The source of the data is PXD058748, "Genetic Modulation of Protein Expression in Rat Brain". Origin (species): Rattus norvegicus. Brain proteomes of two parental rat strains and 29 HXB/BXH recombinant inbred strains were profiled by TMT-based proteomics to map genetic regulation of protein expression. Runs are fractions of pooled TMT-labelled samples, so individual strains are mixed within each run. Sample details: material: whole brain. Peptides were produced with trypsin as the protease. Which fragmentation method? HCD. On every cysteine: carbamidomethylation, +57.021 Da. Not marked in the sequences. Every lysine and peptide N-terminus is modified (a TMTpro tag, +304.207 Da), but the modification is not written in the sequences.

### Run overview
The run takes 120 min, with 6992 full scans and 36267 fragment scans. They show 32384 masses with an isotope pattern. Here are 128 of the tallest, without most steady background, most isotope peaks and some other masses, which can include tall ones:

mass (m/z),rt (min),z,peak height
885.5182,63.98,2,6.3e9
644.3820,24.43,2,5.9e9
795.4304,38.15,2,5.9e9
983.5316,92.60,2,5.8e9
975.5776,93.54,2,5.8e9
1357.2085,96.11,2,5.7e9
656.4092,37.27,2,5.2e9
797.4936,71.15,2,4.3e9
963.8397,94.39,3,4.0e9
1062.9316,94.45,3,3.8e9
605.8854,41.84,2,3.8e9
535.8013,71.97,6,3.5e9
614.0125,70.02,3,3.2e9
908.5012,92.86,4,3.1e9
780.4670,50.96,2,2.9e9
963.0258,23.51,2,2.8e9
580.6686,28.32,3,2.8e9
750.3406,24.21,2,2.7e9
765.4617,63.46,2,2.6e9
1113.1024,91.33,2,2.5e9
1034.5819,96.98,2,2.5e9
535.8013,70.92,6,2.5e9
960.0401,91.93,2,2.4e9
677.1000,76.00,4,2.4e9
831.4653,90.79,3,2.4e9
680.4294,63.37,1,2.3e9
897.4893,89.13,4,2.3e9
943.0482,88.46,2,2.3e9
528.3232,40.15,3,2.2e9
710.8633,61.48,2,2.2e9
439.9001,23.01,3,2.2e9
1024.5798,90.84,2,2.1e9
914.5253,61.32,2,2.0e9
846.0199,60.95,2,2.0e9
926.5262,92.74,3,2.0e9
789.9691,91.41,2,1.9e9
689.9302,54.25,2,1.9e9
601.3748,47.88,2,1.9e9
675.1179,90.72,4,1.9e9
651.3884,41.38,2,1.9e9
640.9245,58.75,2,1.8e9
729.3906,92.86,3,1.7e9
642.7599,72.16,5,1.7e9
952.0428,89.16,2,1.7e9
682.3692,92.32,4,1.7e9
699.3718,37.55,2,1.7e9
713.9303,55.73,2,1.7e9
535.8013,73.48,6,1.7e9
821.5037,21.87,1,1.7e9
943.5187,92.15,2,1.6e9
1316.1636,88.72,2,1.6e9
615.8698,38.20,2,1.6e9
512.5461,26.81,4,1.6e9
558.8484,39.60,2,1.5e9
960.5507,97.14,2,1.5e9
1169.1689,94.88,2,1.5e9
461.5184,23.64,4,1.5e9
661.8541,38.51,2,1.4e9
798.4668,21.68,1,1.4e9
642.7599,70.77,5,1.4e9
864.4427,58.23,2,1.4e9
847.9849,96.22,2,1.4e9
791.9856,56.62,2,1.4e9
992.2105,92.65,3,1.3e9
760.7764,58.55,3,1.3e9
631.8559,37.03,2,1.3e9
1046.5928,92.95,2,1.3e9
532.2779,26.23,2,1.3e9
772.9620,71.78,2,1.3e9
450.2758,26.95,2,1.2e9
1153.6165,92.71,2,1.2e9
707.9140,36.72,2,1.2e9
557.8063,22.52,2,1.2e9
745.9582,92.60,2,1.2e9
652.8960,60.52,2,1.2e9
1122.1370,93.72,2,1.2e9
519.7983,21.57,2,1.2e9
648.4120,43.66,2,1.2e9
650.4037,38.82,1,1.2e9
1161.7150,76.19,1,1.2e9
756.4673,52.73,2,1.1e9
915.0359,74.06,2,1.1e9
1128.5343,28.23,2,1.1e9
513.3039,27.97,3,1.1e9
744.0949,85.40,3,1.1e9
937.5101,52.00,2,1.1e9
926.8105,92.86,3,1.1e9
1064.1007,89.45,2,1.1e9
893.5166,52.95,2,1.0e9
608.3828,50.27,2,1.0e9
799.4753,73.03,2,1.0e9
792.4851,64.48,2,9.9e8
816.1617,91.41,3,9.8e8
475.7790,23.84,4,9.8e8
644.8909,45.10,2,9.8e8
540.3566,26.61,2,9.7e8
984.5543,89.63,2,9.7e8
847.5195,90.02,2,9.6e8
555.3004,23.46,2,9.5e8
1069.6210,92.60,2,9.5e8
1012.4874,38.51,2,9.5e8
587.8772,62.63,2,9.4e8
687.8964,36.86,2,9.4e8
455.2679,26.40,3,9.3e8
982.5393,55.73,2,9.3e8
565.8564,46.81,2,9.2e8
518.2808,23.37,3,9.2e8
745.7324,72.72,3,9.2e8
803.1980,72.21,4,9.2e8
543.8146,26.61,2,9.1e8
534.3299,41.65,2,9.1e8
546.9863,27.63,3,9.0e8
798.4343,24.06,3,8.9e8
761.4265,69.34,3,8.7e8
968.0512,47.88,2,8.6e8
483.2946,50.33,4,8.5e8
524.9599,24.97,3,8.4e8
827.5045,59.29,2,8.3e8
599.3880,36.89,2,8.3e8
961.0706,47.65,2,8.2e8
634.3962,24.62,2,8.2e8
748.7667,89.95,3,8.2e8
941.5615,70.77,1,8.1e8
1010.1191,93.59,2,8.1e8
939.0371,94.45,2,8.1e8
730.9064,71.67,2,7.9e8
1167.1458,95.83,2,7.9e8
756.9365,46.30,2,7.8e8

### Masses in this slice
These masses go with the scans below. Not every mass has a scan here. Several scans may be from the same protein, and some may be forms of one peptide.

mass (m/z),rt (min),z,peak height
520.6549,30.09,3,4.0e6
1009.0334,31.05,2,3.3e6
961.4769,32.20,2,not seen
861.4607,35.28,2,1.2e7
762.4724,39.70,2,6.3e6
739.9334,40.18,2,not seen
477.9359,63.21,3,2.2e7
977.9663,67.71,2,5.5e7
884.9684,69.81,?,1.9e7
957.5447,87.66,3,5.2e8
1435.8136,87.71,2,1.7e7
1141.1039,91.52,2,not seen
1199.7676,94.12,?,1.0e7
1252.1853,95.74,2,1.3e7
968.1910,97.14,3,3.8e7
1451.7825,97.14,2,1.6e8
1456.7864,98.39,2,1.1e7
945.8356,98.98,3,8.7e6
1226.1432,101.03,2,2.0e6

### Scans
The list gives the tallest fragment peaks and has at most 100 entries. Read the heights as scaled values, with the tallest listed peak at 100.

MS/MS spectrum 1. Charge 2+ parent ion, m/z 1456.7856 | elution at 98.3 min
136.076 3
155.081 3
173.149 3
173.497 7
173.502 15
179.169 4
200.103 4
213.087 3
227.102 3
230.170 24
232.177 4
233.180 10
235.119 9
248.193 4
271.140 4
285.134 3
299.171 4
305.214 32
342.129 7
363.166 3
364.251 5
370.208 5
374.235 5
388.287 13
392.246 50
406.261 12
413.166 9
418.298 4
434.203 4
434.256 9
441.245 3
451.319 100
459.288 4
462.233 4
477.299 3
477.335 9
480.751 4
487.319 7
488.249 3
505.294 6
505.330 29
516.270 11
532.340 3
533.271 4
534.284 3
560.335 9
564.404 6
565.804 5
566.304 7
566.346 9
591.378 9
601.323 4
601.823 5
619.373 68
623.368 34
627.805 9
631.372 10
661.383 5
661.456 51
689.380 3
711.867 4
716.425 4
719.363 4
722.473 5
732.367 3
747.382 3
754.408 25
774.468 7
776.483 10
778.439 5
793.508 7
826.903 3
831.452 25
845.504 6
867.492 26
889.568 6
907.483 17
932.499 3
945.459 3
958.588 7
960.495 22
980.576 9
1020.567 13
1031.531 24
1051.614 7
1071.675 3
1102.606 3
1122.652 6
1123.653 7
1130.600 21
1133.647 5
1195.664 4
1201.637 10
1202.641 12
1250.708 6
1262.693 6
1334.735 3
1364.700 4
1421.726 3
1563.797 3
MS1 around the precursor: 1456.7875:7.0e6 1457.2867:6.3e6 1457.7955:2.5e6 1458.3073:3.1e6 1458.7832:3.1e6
Candidates: {"SINPDEAVAYGAAVQAAILMGDK": 0.99}
Identified fragments:
ion	m/z
y1	451.319
y2	566.346
y3	623.368
y4	754.408
y5	867.492
y6	980.576
y7	1051.614
y8	1122.652
y9	1250.708
b1	392.246
b2	505.330
b3	619.373
b4	716.425
b5	831.452
b6	960.495
b7	1031.531
b8	1130.600
b9	1201.637
b10	1364.700
b11	1421.726
b13	1563.797
b2-H2O	487.319
a1	364.251
a2	477.335
a3	591.378
a6	932.499
a8	1102.606
QA internal	200.103
PD internal	213.087
QAA internal	271.140
AVQ internal	299.171
PDE internal	342.129
AYGA internal	363.166
AAVQ internal	370.208
PDEA internal	413.166
Imm-Y	136.076
tag ion	305.214
y8 isotope	1123.653
b9 isotope	1202.641

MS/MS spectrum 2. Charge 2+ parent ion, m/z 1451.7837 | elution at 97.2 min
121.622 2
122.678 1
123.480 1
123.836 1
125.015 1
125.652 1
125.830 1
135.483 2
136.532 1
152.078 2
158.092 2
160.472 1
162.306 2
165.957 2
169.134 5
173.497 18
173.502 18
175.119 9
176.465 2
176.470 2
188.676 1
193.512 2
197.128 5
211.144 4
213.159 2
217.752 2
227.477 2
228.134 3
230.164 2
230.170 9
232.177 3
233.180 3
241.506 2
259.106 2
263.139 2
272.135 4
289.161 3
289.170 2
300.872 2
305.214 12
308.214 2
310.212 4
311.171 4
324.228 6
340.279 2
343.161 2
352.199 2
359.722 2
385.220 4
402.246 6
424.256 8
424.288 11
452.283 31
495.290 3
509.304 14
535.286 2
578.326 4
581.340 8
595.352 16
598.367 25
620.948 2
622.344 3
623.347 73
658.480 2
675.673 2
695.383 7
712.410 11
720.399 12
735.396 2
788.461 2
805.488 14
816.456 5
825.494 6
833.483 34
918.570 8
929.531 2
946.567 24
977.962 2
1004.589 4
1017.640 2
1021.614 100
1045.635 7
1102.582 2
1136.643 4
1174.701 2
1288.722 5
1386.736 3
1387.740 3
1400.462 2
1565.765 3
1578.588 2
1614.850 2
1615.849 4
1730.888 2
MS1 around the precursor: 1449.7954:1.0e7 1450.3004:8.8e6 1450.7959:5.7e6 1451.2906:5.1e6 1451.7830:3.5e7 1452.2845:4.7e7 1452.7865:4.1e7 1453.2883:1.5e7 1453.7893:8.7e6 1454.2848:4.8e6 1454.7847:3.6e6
Candidates: {"FGNPLLVQDVESYDPVLNPVLNR": 0.99}
Identified fragments:
ion	m/z
y1	175.119
y2	289.161
y3	402.246
y5	598.367
y6	712.410
y7	825.494
y9	1021.614
y10	1136.643
y12	1386.736
y14	1614.850
b1	452.283
b2	509.304
b3	623.347
b4	720.399
b5	833.483
b6	946.567
b7	1045.635
b9	1288.722
y1-NH3	158.092
y2-NH3	272.135
y3-NH3	385.220
y5-NH3	581.340
y6-NH3	695.383
y9-NH3	1004.589
b5-NH3	816.456
a1	424.288
a3	595.352
a5	805.488
a6	918.570
a7	1017.640
PV-CO internal	169.134
PV internal	197.128
PL internal	211.144
LV internal	213.159
VQ internal	228.134
PVL internal	310.212
NPV internal	311.171
PLL internal	324.228
VQD internal	343.161
PVLN internal	424.256
tag ion	305.214
y12 isotope	1387.740
y14 isotope	1615.849

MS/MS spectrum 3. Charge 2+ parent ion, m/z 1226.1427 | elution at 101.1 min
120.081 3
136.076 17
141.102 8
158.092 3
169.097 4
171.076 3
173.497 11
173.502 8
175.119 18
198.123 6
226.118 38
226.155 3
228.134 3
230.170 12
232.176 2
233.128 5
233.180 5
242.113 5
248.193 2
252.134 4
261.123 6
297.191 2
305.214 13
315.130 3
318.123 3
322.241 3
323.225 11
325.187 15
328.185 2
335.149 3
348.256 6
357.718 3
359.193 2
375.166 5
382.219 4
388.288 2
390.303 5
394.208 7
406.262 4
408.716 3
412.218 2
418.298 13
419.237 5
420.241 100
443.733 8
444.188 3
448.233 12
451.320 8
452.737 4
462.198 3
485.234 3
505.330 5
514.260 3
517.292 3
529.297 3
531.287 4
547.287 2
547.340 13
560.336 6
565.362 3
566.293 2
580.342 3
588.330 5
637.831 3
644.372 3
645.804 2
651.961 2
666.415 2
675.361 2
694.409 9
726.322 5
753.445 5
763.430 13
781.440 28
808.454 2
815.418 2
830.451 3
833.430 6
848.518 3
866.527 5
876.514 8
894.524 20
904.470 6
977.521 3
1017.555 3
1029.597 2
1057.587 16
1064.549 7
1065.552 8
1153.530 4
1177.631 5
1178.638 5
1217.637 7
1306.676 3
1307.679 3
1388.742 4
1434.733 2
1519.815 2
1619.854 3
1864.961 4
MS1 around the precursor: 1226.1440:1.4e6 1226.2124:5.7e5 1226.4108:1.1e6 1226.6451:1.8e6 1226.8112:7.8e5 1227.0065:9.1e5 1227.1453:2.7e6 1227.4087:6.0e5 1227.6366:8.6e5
Candidates: {"DPASGTALQEISFWLNLER": 0.99}
Identified fragments:
ion	m/z
y1	175.119
y4	531.287
y5	644.372
y6	830.451
y7	977.521
y8	1064.549
y9	1177.631
y10	1306.676
y11	1434.733
b1	420.241
b2	517.292
b3	588.330
b4	675.361
b6	833.430
b7	904.470
b8	1017.555
y1-NH3	158.092
y4-NH3	514.260
b6-H2O	815.418
a3	560.336
parent-NH3++	1217.637
PASGTA internal	485.234
Imm-F	120.081
tag ion	305.214
y8 isotope	1065.552
y9 isotope	1178.638
y10 isotope	1307.679

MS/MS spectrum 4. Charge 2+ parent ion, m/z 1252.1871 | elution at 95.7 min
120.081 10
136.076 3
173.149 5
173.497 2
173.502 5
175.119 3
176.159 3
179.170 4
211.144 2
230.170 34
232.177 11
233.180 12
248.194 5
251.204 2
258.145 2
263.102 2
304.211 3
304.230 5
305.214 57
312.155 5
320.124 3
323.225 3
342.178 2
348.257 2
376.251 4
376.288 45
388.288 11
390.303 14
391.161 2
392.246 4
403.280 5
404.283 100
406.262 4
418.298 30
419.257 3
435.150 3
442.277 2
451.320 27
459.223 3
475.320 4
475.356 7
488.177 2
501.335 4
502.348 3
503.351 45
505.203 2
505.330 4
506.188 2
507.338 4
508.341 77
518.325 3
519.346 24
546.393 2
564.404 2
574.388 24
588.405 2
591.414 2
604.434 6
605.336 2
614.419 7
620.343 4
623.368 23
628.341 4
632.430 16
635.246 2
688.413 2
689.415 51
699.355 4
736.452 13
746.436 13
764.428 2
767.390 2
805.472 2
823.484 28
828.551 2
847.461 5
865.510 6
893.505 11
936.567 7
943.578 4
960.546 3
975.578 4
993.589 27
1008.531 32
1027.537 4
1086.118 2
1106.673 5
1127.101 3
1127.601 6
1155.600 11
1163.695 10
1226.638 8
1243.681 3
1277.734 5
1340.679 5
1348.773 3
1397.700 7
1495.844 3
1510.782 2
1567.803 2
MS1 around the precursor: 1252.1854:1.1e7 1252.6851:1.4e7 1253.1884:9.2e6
Candidates: {"VVADGFDFANGIGISLDGK": 0.99}
Identified fragments:
ion	m/z
y1	451.320
y2	508.341
y3	623.368
y4	736.452
y5	823.484
y6	936.567
y7	993.589
y8	1106.673
y9	1163.695
y10	1277.734
y11	1348.773
y12	1495.844
b1	404.283
b2	503.351
b3	574.388
b4	689.415
b5	746.436
b6	893.505
b7	1008.531
b8	1155.600
b9	1226.638
b10	1340.679
b11	1397.700
b12	1510.782
b13	1567.803
y5-H2O	805.472
y7-H2O	975.578
a1	376.288
a2	475.356
a3	546.393
a6	865.510
a8	1127.601
parent-NH3++	1243.681
GIS internal	258.145
FD internal	263.102
DGF internal	320.124
NGIG internal	342.178
ADGF internal	391.161
DGFD internal	435.150
Imm-F	120.081
tag ion	305.214

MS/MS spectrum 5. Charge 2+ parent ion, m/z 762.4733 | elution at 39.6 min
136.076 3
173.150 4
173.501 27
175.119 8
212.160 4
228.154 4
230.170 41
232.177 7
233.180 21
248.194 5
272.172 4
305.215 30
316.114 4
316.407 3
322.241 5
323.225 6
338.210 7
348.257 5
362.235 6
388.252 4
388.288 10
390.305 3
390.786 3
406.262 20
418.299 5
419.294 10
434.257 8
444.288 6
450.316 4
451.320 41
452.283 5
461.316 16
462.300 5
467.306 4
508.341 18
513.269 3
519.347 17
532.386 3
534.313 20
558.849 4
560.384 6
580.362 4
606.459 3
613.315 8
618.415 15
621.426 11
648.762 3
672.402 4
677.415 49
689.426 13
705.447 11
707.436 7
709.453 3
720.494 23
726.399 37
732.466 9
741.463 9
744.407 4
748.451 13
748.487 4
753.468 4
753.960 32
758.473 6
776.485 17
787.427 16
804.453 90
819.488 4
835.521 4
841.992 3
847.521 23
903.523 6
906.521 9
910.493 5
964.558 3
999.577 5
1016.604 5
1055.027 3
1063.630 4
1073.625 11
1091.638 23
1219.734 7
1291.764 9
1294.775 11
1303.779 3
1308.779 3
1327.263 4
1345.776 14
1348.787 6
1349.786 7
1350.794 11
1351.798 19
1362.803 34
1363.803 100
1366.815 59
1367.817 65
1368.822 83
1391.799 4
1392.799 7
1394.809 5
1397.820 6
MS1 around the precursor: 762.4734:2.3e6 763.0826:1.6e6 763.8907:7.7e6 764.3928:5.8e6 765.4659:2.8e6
Candidates: {"RVEDVLGK": 0.99}
Identified fragments:
ion	m/z
y1	451.320
y2	508.341
y3	621.426
y4	720.494
y5	835.521
y6	964.558
y7	1063.630
b1	461.316
b2	560.384
b3	689.426
b4	804.453
b5	903.523
b6	1016.604
b7	1073.625
b3-NH3	672.402
b4-NH3	787.427
b6-NH3	999.577
a2	532.386
parent-H2O++	753.468
parent-NH3++	753.960
tag ion	305.215

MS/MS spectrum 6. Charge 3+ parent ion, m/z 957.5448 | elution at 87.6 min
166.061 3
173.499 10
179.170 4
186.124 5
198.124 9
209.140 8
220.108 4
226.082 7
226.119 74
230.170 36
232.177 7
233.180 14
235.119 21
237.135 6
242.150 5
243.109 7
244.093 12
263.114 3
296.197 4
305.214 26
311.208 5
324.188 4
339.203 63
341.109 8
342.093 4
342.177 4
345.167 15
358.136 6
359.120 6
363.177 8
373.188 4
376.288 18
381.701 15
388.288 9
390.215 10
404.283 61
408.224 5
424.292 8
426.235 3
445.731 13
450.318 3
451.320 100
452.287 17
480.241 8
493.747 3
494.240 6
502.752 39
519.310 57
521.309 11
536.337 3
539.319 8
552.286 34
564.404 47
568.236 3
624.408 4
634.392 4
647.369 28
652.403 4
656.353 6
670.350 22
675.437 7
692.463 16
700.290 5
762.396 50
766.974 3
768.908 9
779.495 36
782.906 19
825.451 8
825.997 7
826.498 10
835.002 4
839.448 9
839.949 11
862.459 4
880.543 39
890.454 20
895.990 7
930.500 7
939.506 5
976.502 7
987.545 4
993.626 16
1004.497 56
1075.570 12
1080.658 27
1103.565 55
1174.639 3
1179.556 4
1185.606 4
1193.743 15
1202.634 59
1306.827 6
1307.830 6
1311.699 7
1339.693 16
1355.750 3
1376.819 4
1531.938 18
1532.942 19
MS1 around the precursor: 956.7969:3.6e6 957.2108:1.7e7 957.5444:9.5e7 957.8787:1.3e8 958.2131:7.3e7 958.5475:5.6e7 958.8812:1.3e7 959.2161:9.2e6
Candidates: {"VDQDQNVVHPQLLSLTSQLK": 0.99}
Identified fragments:
ion	m/z
y1	451.320
y2	564.404
y3	692.463
y4	779.495
y5	880.543
y6	993.626
y7	1080.658
y8	1193.743
y9	1306.827
y11	1531.938
y12++	835.002
b1	404.283
b2	519.310
b3	647.369
b4	762.396
b5	890.454
b6	1004.497
b7	1103.565
b8	1202.634
b9	1339.693
b9++	670.350
b11++	782.906
b12++	839.448
b13++	895.990
b14++	939.506
y3-NH3	675.437
y12-H2O++	825.997
b8-NH3	1185.606
b14-H2O++	930.500
a1	376.288
a5	862.459
a6	976.502
a7	1075.570
a8	1174.639
a9	1311.699
PQ-CO internal	198.124
VH-CO internal	209.140
PQ internal	226.119
HP internal	235.119
VH internal	237.135
QL internal	242.150
QN internal	243.109
DQ internal	244.093
PQL internal	339.203
QNV internal	342.177
DQN internal	358.136
DQD internal	359.120
HPQ internal	363.177
PQLL internal	452.287
PQLLS internal	539.319
PQLLSL internal	652.403
tag ion	305.214
y12-H2O++ isotope	826.498
b12++ isotope	839.949
y9 isotope	1307.830
y11 isotope	1532.942

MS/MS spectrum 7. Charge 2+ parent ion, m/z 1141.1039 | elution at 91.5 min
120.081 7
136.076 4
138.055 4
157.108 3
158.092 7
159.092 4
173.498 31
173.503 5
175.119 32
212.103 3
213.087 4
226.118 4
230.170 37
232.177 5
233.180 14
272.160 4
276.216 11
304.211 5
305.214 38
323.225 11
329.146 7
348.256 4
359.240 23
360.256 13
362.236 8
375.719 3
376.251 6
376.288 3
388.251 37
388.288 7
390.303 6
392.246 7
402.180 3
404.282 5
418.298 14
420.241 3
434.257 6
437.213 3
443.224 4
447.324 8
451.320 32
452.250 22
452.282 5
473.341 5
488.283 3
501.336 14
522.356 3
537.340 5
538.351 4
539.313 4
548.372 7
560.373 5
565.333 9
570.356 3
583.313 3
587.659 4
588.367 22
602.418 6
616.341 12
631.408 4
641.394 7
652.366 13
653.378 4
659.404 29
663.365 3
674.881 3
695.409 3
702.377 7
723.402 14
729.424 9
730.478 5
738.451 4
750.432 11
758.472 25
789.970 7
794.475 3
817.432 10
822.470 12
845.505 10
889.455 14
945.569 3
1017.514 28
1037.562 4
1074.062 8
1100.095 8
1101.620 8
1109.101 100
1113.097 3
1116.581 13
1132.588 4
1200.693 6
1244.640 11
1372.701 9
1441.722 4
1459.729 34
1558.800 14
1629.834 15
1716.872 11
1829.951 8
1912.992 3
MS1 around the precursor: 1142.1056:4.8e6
Candidates: {"M[Oxidation]LSAVSQQVQCIQEALR": 0.99}
Identified fragments:
ion	m/z
y1	175.119
y3	359.240
y4	488.283
y5	616.341
y6	729.424
y7	889.455
y8	1017.514
y9	1116.581
y10	1244.640
y11	1372.701
y12	1459.729
y13	1558.800
y14	1629.834
y15	1716.872
y16	1829.951
b1	452.250
b2	565.333
b3	652.366
b4	723.402
b5	822.470
b7	1037.562
y1-H2O	157.108
y1-NH3	158.092
y12-H2O	1441.722
b2-CH4SO	501.336
b3-CH4SO	588.367
b4-CH4SO	659.404
b5-CH4SO	758.472
b6-CH4SO	845.505
b8-CH4SO	1101.620
b9-CH4SO	1200.693
a2	537.340
a4	695.409
a5	794.475
parent-CH4SO++	1109.101
parent-NH3++	1132.588
LSA internal	272.160
QEA internal	329.146
QCI internal	402.180
VSQQ internal	443.224
tag ion	305.214

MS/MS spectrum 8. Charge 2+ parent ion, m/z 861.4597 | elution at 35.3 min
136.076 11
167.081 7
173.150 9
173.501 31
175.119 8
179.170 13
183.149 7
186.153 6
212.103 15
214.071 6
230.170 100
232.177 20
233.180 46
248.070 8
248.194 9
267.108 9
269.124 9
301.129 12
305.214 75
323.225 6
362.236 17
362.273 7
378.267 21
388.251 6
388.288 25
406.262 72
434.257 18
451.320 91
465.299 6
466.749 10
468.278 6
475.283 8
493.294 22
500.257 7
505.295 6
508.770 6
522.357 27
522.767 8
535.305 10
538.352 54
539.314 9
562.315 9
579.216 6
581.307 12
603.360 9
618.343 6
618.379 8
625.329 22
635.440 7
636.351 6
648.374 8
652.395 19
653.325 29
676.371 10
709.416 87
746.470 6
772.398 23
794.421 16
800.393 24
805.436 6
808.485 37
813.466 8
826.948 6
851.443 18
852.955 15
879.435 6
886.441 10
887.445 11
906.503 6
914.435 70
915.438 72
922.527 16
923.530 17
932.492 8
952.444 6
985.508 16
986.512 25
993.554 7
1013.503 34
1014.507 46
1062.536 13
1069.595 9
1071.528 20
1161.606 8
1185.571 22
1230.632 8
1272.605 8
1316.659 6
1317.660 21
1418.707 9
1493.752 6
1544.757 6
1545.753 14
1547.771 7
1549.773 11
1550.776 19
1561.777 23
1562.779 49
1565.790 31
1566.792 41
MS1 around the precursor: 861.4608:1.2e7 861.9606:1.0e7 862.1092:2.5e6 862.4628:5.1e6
Candidates: {"TSCFNVGNSK": 0.99}
Identified fragments:
ion	m/z
y1	451.320
y2	538.352
y3	652.395
y4	709.416
y5	808.485
y6	922.527
y7	1069.595
y7++	535.305
y9	1316.659
b1	406.262
b2	493.294
b3	653.325
b4	800.393
b5	914.435
b6	1013.503
b2-H2O	475.283
a1	378.267
a2	465.299
a3	625.329
a4	772.398
a5	886.441
a6	985.508
parent-NH3++	852.955
tag ion	305.214
a5 isotope	887.445
b5 isotope	915.438
y6 isotope	923.530

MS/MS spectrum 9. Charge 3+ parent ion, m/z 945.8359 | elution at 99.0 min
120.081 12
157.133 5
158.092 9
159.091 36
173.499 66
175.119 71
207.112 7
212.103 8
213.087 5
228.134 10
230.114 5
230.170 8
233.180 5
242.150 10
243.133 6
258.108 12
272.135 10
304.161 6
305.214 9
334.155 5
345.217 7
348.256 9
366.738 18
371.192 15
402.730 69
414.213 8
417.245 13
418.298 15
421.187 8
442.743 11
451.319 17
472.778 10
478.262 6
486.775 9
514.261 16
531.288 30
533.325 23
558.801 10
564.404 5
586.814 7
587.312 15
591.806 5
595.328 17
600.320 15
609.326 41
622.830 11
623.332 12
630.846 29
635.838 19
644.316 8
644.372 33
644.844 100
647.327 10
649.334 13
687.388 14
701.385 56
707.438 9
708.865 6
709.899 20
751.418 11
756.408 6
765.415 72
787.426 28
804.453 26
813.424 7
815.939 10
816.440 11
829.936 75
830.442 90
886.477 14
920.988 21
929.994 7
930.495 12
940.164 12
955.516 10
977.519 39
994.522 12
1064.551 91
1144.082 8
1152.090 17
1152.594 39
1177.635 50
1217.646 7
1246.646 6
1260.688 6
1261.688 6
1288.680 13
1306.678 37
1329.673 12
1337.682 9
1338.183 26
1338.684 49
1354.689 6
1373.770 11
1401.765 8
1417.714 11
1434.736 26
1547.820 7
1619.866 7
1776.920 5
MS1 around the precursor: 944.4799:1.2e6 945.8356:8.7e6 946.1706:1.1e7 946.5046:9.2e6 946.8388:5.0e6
Relative to scan 3, this peptide measures about 384.22 Da heavier. Shared peaks include that scan's y1, y4, y5, y7, y8, y9, y10 and y11. Shifted by that mass: that scan's b1 to 804.453 (b4 here), b6 to 1217.646 (b9 here), b7 to 1288.680 (b10 here), b8 to 1401.765 (b11 here).
Candidates: {"LDRDPASGTALQEISFWLNLER": 0.99}
Identified fragments:
ion	m/z
y1	175.119
y2	304.161
y3	417.245
y4	531.288
y5	644.372
y7	977.519
y8	1064.551
y9	1177.635
y10	1306.678
y11	1434.736
y12	1547.820
y15	1776.920
y20++	1152.090
b1	418.298
b2	533.325
b3++	345.217
b4	804.453
b4++	402.730
b6++	486.775
b8++	558.801
b9	1217.646
b9++	609.326
b10	1288.680
b10++	644.844
b11	1401.765
b11++	701.385
b12++	765.415
b13++	829.936
b14++	886.477
b15++	929.994
y1-NH3	158.092
y4-NH3	514.261
y6-NH3	813.424
y11-NH3	1417.714
y11-H2O++	708.865
b4-NH3	787.426
b5-NH3++	442.743
b6-NH3	955.516
b6-NH3++	478.262
b9-H2O++	600.320
b10-H2O++	635.838
b12-H2O++	756.408
b15-H2O++	920.988
b16-H2O++	994.522
a10	1260.688
a11	1373.770
parent-NH3+++	940.164
GTA-H2O internal	212.103
DP internal	213.087
LN internal	228.134
GTA internal	230.114
LQ internal	242.150
EI internal	243.133
QE internal	258.108
DR internal	272.135
FW internal	334.155
LQE internal	371.192
WLN internal	414.213
SFW internal	421.187
Imm-F	120.081
Imm-W	159.091
tag ion	305.214
b13++ isotope	830.442
b15++ isotope	930.495
y20++ isotope	1152.594
a10 isotope	1261.688

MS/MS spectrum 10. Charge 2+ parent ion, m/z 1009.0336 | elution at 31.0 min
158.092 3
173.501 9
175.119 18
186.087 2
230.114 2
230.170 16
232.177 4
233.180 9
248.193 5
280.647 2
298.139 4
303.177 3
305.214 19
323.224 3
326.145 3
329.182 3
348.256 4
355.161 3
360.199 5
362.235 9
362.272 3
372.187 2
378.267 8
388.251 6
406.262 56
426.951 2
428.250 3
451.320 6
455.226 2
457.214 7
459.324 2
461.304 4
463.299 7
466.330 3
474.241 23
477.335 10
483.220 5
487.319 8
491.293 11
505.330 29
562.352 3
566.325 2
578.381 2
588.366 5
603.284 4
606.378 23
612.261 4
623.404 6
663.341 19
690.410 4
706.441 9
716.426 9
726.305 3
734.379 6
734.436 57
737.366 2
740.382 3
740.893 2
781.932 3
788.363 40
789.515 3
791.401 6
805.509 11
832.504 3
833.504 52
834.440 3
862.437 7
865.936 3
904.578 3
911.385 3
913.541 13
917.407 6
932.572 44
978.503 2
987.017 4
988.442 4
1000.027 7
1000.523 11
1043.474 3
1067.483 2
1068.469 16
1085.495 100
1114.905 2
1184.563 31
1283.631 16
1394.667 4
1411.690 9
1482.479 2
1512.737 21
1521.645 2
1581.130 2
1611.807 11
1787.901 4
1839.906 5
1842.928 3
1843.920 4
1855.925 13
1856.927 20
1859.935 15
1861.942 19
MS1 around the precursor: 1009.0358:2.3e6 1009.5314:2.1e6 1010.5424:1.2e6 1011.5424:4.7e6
Candidates: {"TVTQVVPAEGQENGQR": 0.99}
Identified fragments:
ion	m/z
y1	175.119
y2	303.177
y3	360.199
y4	474.241
y5	603.284
y7	788.363
y8	917.407
y9	988.442
y10	1085.495
y11	1184.563
y12	1283.631
y13	1411.690
y14	1512.737
y15	1611.807
b1	406.262
b2	505.330
b3	606.378
b4	734.436
b5	833.504
b6	932.572
y1-NH3	158.092
y4-NH3	457.214
y10-H2O	1067.483
y10-NH3	1068.469
y13-NH3	1394.667
b2-H2O	487.319
b3-H2O	588.366
b4-H2O	716.426
a1	378.267
a2	477.335
a3	578.381
a4	706.441
a5	805.509
a6	904.578
parent-H2O++	1000.027
parent-NH3++	1000.523
GQ internal	186.087
TQ internal	230.114
PAE internal	298.139
VTQ internal	329.182
PAEG internal	355.161
VTQV internal	428.250
PAEGQ internal	483.220
PAEGQE internal	612.261
tag ion	305.214

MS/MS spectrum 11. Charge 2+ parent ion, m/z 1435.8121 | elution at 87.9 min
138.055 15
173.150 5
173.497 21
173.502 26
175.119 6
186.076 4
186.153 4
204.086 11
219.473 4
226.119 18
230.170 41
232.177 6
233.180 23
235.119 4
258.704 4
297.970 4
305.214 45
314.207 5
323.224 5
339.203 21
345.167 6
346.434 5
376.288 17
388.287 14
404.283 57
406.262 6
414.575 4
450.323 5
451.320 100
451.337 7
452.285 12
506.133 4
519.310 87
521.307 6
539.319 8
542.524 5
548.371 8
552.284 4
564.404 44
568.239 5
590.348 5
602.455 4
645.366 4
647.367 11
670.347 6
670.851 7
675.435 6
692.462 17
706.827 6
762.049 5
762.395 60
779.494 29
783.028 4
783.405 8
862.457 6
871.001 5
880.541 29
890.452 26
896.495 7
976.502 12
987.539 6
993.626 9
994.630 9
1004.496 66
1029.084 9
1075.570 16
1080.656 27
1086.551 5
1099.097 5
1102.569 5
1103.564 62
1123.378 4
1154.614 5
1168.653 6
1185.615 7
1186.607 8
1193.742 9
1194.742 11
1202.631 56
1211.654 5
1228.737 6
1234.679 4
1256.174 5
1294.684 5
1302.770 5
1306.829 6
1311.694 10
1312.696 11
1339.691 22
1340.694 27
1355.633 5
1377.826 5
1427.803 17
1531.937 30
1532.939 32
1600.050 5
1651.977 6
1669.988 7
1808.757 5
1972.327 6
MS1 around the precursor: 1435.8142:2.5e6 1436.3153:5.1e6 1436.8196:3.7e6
The same neutral mass as scan 6, at another charge and at about the same time. The peaks in common include that scan's y3, y4, y5, y6, y7, y8, y9 and y11.
Candidates: {"VDQDQNVVHPQLLSLTSQLK": 0.99}
Identified fragments:
ion	m/z
y1	451.320
y2	564.404
y3	692.462
y4	779.494
y5	880.541
y6	993.626
y7	1080.656
y8	1193.742
y9	1306.829
y11	1531.937
b1	404.283
b2	519.310
b3	647.367
b4	762.395
b5	890.452
b6	1004.496
b7	1103.564
b8	1202.631
b9	1339.691
y3-NH3	675.435
y12-NH3	1651.977
b8-NH3	1185.615
b15-NH3++	987.539
a1	376.288
a5	862.457
a6	976.502
a7	1075.570
a9	1311.694
PQ internal	226.119
HP internal	235.119
LLS internal	314.207
PQL internal	339.203
PQLL internal	452.285
PQLLS internal	539.319
tag ion	305.214
y6 isotope	994.630
y8 isotope	1194.742
a9 isotope	1312.696
b9 isotope	1340.694
y11 isotope	1532.939

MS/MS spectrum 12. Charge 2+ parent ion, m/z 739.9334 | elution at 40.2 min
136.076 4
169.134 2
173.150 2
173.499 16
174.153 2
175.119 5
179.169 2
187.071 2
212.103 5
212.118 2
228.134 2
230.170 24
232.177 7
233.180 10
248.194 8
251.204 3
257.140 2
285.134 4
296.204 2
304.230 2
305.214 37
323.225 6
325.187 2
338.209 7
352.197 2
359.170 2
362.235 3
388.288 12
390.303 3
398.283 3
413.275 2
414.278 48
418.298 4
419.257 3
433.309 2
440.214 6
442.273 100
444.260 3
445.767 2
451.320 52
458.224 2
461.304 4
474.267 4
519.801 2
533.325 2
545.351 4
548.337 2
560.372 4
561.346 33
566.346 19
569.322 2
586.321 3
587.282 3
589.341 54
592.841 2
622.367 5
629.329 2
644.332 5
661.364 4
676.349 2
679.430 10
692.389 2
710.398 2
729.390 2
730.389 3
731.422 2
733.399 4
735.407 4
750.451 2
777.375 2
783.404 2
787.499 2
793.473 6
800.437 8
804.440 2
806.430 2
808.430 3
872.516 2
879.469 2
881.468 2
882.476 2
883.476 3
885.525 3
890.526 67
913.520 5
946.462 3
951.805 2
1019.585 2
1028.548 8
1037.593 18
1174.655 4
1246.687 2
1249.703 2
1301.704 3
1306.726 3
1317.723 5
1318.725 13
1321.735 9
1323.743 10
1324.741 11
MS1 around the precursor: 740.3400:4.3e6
Candidates: {"HFPNIDK": 0.99}
Identified fragments:
ion	m/z
y1	451.320
y2	566.346
y3	679.430
y4	793.473
y5	890.526
y5++	445.767
y6	1037.593
b1	442.273
b2	589.341
b4	800.437
b5	913.520
b6	1028.548
y1-H2O	433.309
y2-H2O	548.337
y5-H2O	872.516
y6-H2O	1019.585
b4-NH3	783.404
a1	414.278
a2	561.346
a5	885.525
parent-NH3++	731.422
PN internal	212.103
NI internal	228.134
PNI internal	325.187
FPN internal	359.170
PNID internal	440.214
tag ion	305.214

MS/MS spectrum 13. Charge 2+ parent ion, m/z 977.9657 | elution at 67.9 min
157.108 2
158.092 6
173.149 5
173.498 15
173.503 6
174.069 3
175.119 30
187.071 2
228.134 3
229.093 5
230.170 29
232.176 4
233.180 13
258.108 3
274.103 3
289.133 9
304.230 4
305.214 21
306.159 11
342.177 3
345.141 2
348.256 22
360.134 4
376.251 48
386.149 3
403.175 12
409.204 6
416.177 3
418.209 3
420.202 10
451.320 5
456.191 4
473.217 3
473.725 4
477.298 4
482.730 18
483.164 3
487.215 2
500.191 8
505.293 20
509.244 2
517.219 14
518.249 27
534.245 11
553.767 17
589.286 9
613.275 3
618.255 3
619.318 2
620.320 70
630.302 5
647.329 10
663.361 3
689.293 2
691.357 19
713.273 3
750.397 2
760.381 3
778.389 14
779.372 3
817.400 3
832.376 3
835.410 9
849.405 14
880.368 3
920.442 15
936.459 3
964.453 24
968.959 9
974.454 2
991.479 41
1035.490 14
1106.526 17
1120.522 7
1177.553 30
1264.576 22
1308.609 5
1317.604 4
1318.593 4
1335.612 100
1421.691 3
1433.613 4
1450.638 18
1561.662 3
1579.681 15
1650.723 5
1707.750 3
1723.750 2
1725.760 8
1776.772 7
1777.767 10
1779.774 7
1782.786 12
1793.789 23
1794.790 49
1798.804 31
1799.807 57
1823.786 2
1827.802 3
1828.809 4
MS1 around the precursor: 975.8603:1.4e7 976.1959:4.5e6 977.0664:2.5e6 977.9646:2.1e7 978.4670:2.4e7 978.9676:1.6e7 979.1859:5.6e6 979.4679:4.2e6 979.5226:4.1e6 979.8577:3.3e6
Candidates: {"AEDASGEAAAMLNNMR": 0.99}
Identified fragments:
ion	m/z
y1	175.119
y2	306.159
y3	420.202
y4	534.245
y5	647.329
y7	849.405
y8	920.442
y9	991.479
y10	1120.522
y12	1264.576
y13	1335.612
y14	1450.638
y15	1579.681
b1	376.251
b2	505.293
b3	620.320
b4	691.357
b5	778.389
b6	835.410
b7	964.453
b8	1035.490
b9	1106.526
b11	1308.609
b12	1421.691
y1-H2O	157.108
y1-NH3	158.092
y2-NH3	289.133
y3-NH3	403.175
y4-NH3	517.219
y5-NH3	630.302
y7-NH3	832.376
y9-NH3	974.454
y13-H2O	1317.604
y13-NH3	1318.593
y14-NH3	1433.613
y15-H2O	1561.662
b5-H2O	760.381
b6-H2O	817.400
a1	348.256
a2	477.298
a4	663.361
a5	750.397
a7	936.459
parent-H2O++	968.959
DA internal	187.071
LN internal	228.134
NN internal	229.093
GEA internal	258.108
DAS internal	274.103
LNN internal	342.177
ASGE internal	345.141
NNM internal	360.134
MLNN internal	473.217
tag ion	305.214

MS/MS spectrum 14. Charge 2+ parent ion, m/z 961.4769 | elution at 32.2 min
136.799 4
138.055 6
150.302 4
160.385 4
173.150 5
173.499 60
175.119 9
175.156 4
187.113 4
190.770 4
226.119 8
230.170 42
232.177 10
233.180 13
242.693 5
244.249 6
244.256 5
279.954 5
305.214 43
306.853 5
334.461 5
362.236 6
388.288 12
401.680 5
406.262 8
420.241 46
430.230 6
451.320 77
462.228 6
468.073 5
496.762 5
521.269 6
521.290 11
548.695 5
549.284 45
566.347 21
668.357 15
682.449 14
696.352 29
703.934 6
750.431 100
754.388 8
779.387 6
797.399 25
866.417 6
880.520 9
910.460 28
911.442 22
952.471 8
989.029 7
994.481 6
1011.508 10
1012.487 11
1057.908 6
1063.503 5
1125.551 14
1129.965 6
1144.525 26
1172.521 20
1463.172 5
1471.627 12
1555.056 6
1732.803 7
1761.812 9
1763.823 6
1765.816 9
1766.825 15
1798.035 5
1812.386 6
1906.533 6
Candidates: {"DEFTNTCPSDK": 0.99}
Identified fragments:
ion	m/z
y1	451.320
y2	566.347
y4	750.431
y5	910.460
y6	1011.508
y7	1125.551
b1	420.241
b2	549.284
b3	696.352
b4	797.399
b5	911.442
b6	1012.487
b7	1172.521
b10	1471.627
b4-H2O	779.387
b6-H2O	994.481
a2	521.290
a3	668.357
a7	1144.525
parent-H2O++	952.471
tag ion	305.214

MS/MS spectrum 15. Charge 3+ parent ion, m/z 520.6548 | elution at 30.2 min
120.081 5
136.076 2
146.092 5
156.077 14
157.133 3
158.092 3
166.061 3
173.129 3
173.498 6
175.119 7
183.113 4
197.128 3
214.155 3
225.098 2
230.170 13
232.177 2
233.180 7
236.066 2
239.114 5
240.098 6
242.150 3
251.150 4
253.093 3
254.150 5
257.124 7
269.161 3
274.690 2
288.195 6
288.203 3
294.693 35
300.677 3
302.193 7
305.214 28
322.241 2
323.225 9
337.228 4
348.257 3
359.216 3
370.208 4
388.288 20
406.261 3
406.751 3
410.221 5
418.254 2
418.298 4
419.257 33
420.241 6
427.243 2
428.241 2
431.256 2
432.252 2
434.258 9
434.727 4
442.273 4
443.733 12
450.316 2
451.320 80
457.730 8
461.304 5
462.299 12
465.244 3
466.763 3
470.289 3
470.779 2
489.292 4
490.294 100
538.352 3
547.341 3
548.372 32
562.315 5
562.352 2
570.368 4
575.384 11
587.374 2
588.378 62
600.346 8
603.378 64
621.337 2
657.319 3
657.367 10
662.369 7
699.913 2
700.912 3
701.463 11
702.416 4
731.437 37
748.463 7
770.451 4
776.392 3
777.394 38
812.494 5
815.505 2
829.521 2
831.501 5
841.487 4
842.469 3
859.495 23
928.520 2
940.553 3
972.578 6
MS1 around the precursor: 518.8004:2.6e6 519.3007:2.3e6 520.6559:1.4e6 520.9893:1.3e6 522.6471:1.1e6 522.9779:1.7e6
Candidates: {"NAIQQIHK": 0.99}
Identified fragments:
ion	m/z
y1	451.320
y2	588.378
y2++	294.693
y3	701.463
y4	829.521
b1	419.257
b2	490.294
b3	603.378
b4	731.437
b5	859.495
b6	972.578
y2-H2O	570.368
y4-NH3	812.494
y4-NH3++	406.751
y5-NH3	940.553
y5-NH3++	470.779
b5-H2O	841.487
b5-NH3	842.469
a2	462.299
a3	575.384
a5	831.501
IQ-CO internal	214.155
IQ internal	242.150
IH internal	251.150
QQ internal	257.124
IQQ internal	370.208
tag ion	305.214

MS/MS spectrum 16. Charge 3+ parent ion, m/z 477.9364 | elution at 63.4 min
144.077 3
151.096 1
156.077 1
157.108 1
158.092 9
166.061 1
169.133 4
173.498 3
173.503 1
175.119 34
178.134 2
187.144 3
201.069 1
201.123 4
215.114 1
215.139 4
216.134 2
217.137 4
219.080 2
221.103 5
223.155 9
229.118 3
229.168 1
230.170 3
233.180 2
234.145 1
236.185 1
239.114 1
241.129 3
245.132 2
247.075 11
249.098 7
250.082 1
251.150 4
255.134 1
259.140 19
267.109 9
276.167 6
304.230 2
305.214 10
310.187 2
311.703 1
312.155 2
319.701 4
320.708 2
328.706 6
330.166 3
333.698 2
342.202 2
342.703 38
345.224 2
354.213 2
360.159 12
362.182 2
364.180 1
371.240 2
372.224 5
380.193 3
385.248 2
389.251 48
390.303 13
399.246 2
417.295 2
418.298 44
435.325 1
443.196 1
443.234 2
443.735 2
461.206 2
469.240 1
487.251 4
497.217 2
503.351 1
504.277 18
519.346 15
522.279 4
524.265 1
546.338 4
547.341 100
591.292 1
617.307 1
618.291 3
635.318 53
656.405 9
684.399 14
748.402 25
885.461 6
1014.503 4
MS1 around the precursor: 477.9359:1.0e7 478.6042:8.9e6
Candidates: {"LEHIMDLTR": 0.99}
Identified fragments:
ion	m/z
y1	175.119
y2	276.167
y3	389.251
y4	504.277
y5	635.318
y6	748.402
y7	885.461
y7++	443.234
y8	1014.503
b1	418.298
b2	547.341
b3	684.399
b3++	342.703
b4++	399.246
b6++	522.279
y1-H2O	157.108
y1-NH3	158.092
y2-NH3	259.140
y3-H2O	371.240
y3-NH3	372.224
y4-NH3	487.251
y5-H2O	617.307
y5-NH3	618.291
b3-H2O++	333.698
a1	390.303
a2	519.346
a3	656.405
LT-CO internal	187.144
DL-CO internal	201.123
LT internal	215.139
IM-CO internal	217.137
MD-CO internal	219.080
HI-CO internal	223.155
DL internal	229.118
EH-CO internal	239.114
IM internal	245.132
MD internal	247.075
EH-H2O internal	249.098
HI internal	251.150
EH internal	267.109
DLT-H2O internal	312.155
DLT internal	330.166
IMD internal	360.159
EHI-H2O internal	362.182
EHI internal	380.193
MDLT internal	461.206
HIMD internal	497.217
tag ion	305.214
y7++ isotope	443.735

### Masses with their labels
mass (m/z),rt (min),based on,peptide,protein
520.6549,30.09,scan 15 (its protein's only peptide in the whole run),NAIQQIHK,Ccdc186 (rests on one peptide)
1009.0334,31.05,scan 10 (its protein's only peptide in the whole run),TVTQVVPAEGQENGQR,Acin1 (rests on one peptide)
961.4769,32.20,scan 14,DEFTNTCPSDK,Clic4
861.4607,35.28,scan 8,TSCFNVGNSK,Elapor2
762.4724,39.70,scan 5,RVEDVLGK,Dync1h1
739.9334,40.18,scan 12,HFPNIDK,Dync1h1
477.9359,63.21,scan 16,LEHIMDLTR,Dync1h1
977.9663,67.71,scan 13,AEDASGEAAAMLNNMR,Slc12a5
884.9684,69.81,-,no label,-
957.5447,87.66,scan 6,VDQDQNVVHPQLLSLTSQLK,Slc12a5
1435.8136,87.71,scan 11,VDQDQNVVHPQLLSLTSQLK,Slc12a5
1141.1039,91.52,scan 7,M[Oxidation]LSAVSQQVQCIQEALR,Dync1h1
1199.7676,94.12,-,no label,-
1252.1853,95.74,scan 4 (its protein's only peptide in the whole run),VVADGFDFANGIGISLDGK,Pon1 (rests on one peptide)
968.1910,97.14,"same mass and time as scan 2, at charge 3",FGNPLLVQDVESYDPVLNPVLNR,Dync1h1
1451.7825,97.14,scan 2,FGNPLLVQDVESYDPVLNPVLNR,Dync1h1
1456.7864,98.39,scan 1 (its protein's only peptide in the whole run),SINPDEAVAYGAAVQAAILMGDK,Hspa1b (or a close relative) (rests on one peptide)
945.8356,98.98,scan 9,LDRDPASGTALQEISFWLNLER,Dync1h1
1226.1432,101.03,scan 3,DPASGTALQEISFWLNLER,Dync1h1

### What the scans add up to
- Scans 2, 3, 5, 7, 9, 12 and 16: 7 peptides of Cytoplasmic dynein 1 heavy chain 1 (Dync1h1, P38650). These scans cover residues 260-281, 662-669, 1965-1981, 2441-2449, 2855-2861 and 3627-3649 of its 4644 residues.
- Scans 6, 11 and 13: 2 peptides of Solute carrier family 12 member 5 (Slc12a5, Q63633). These scans cover residues 239-254 and 703-722 of its 1139 residues.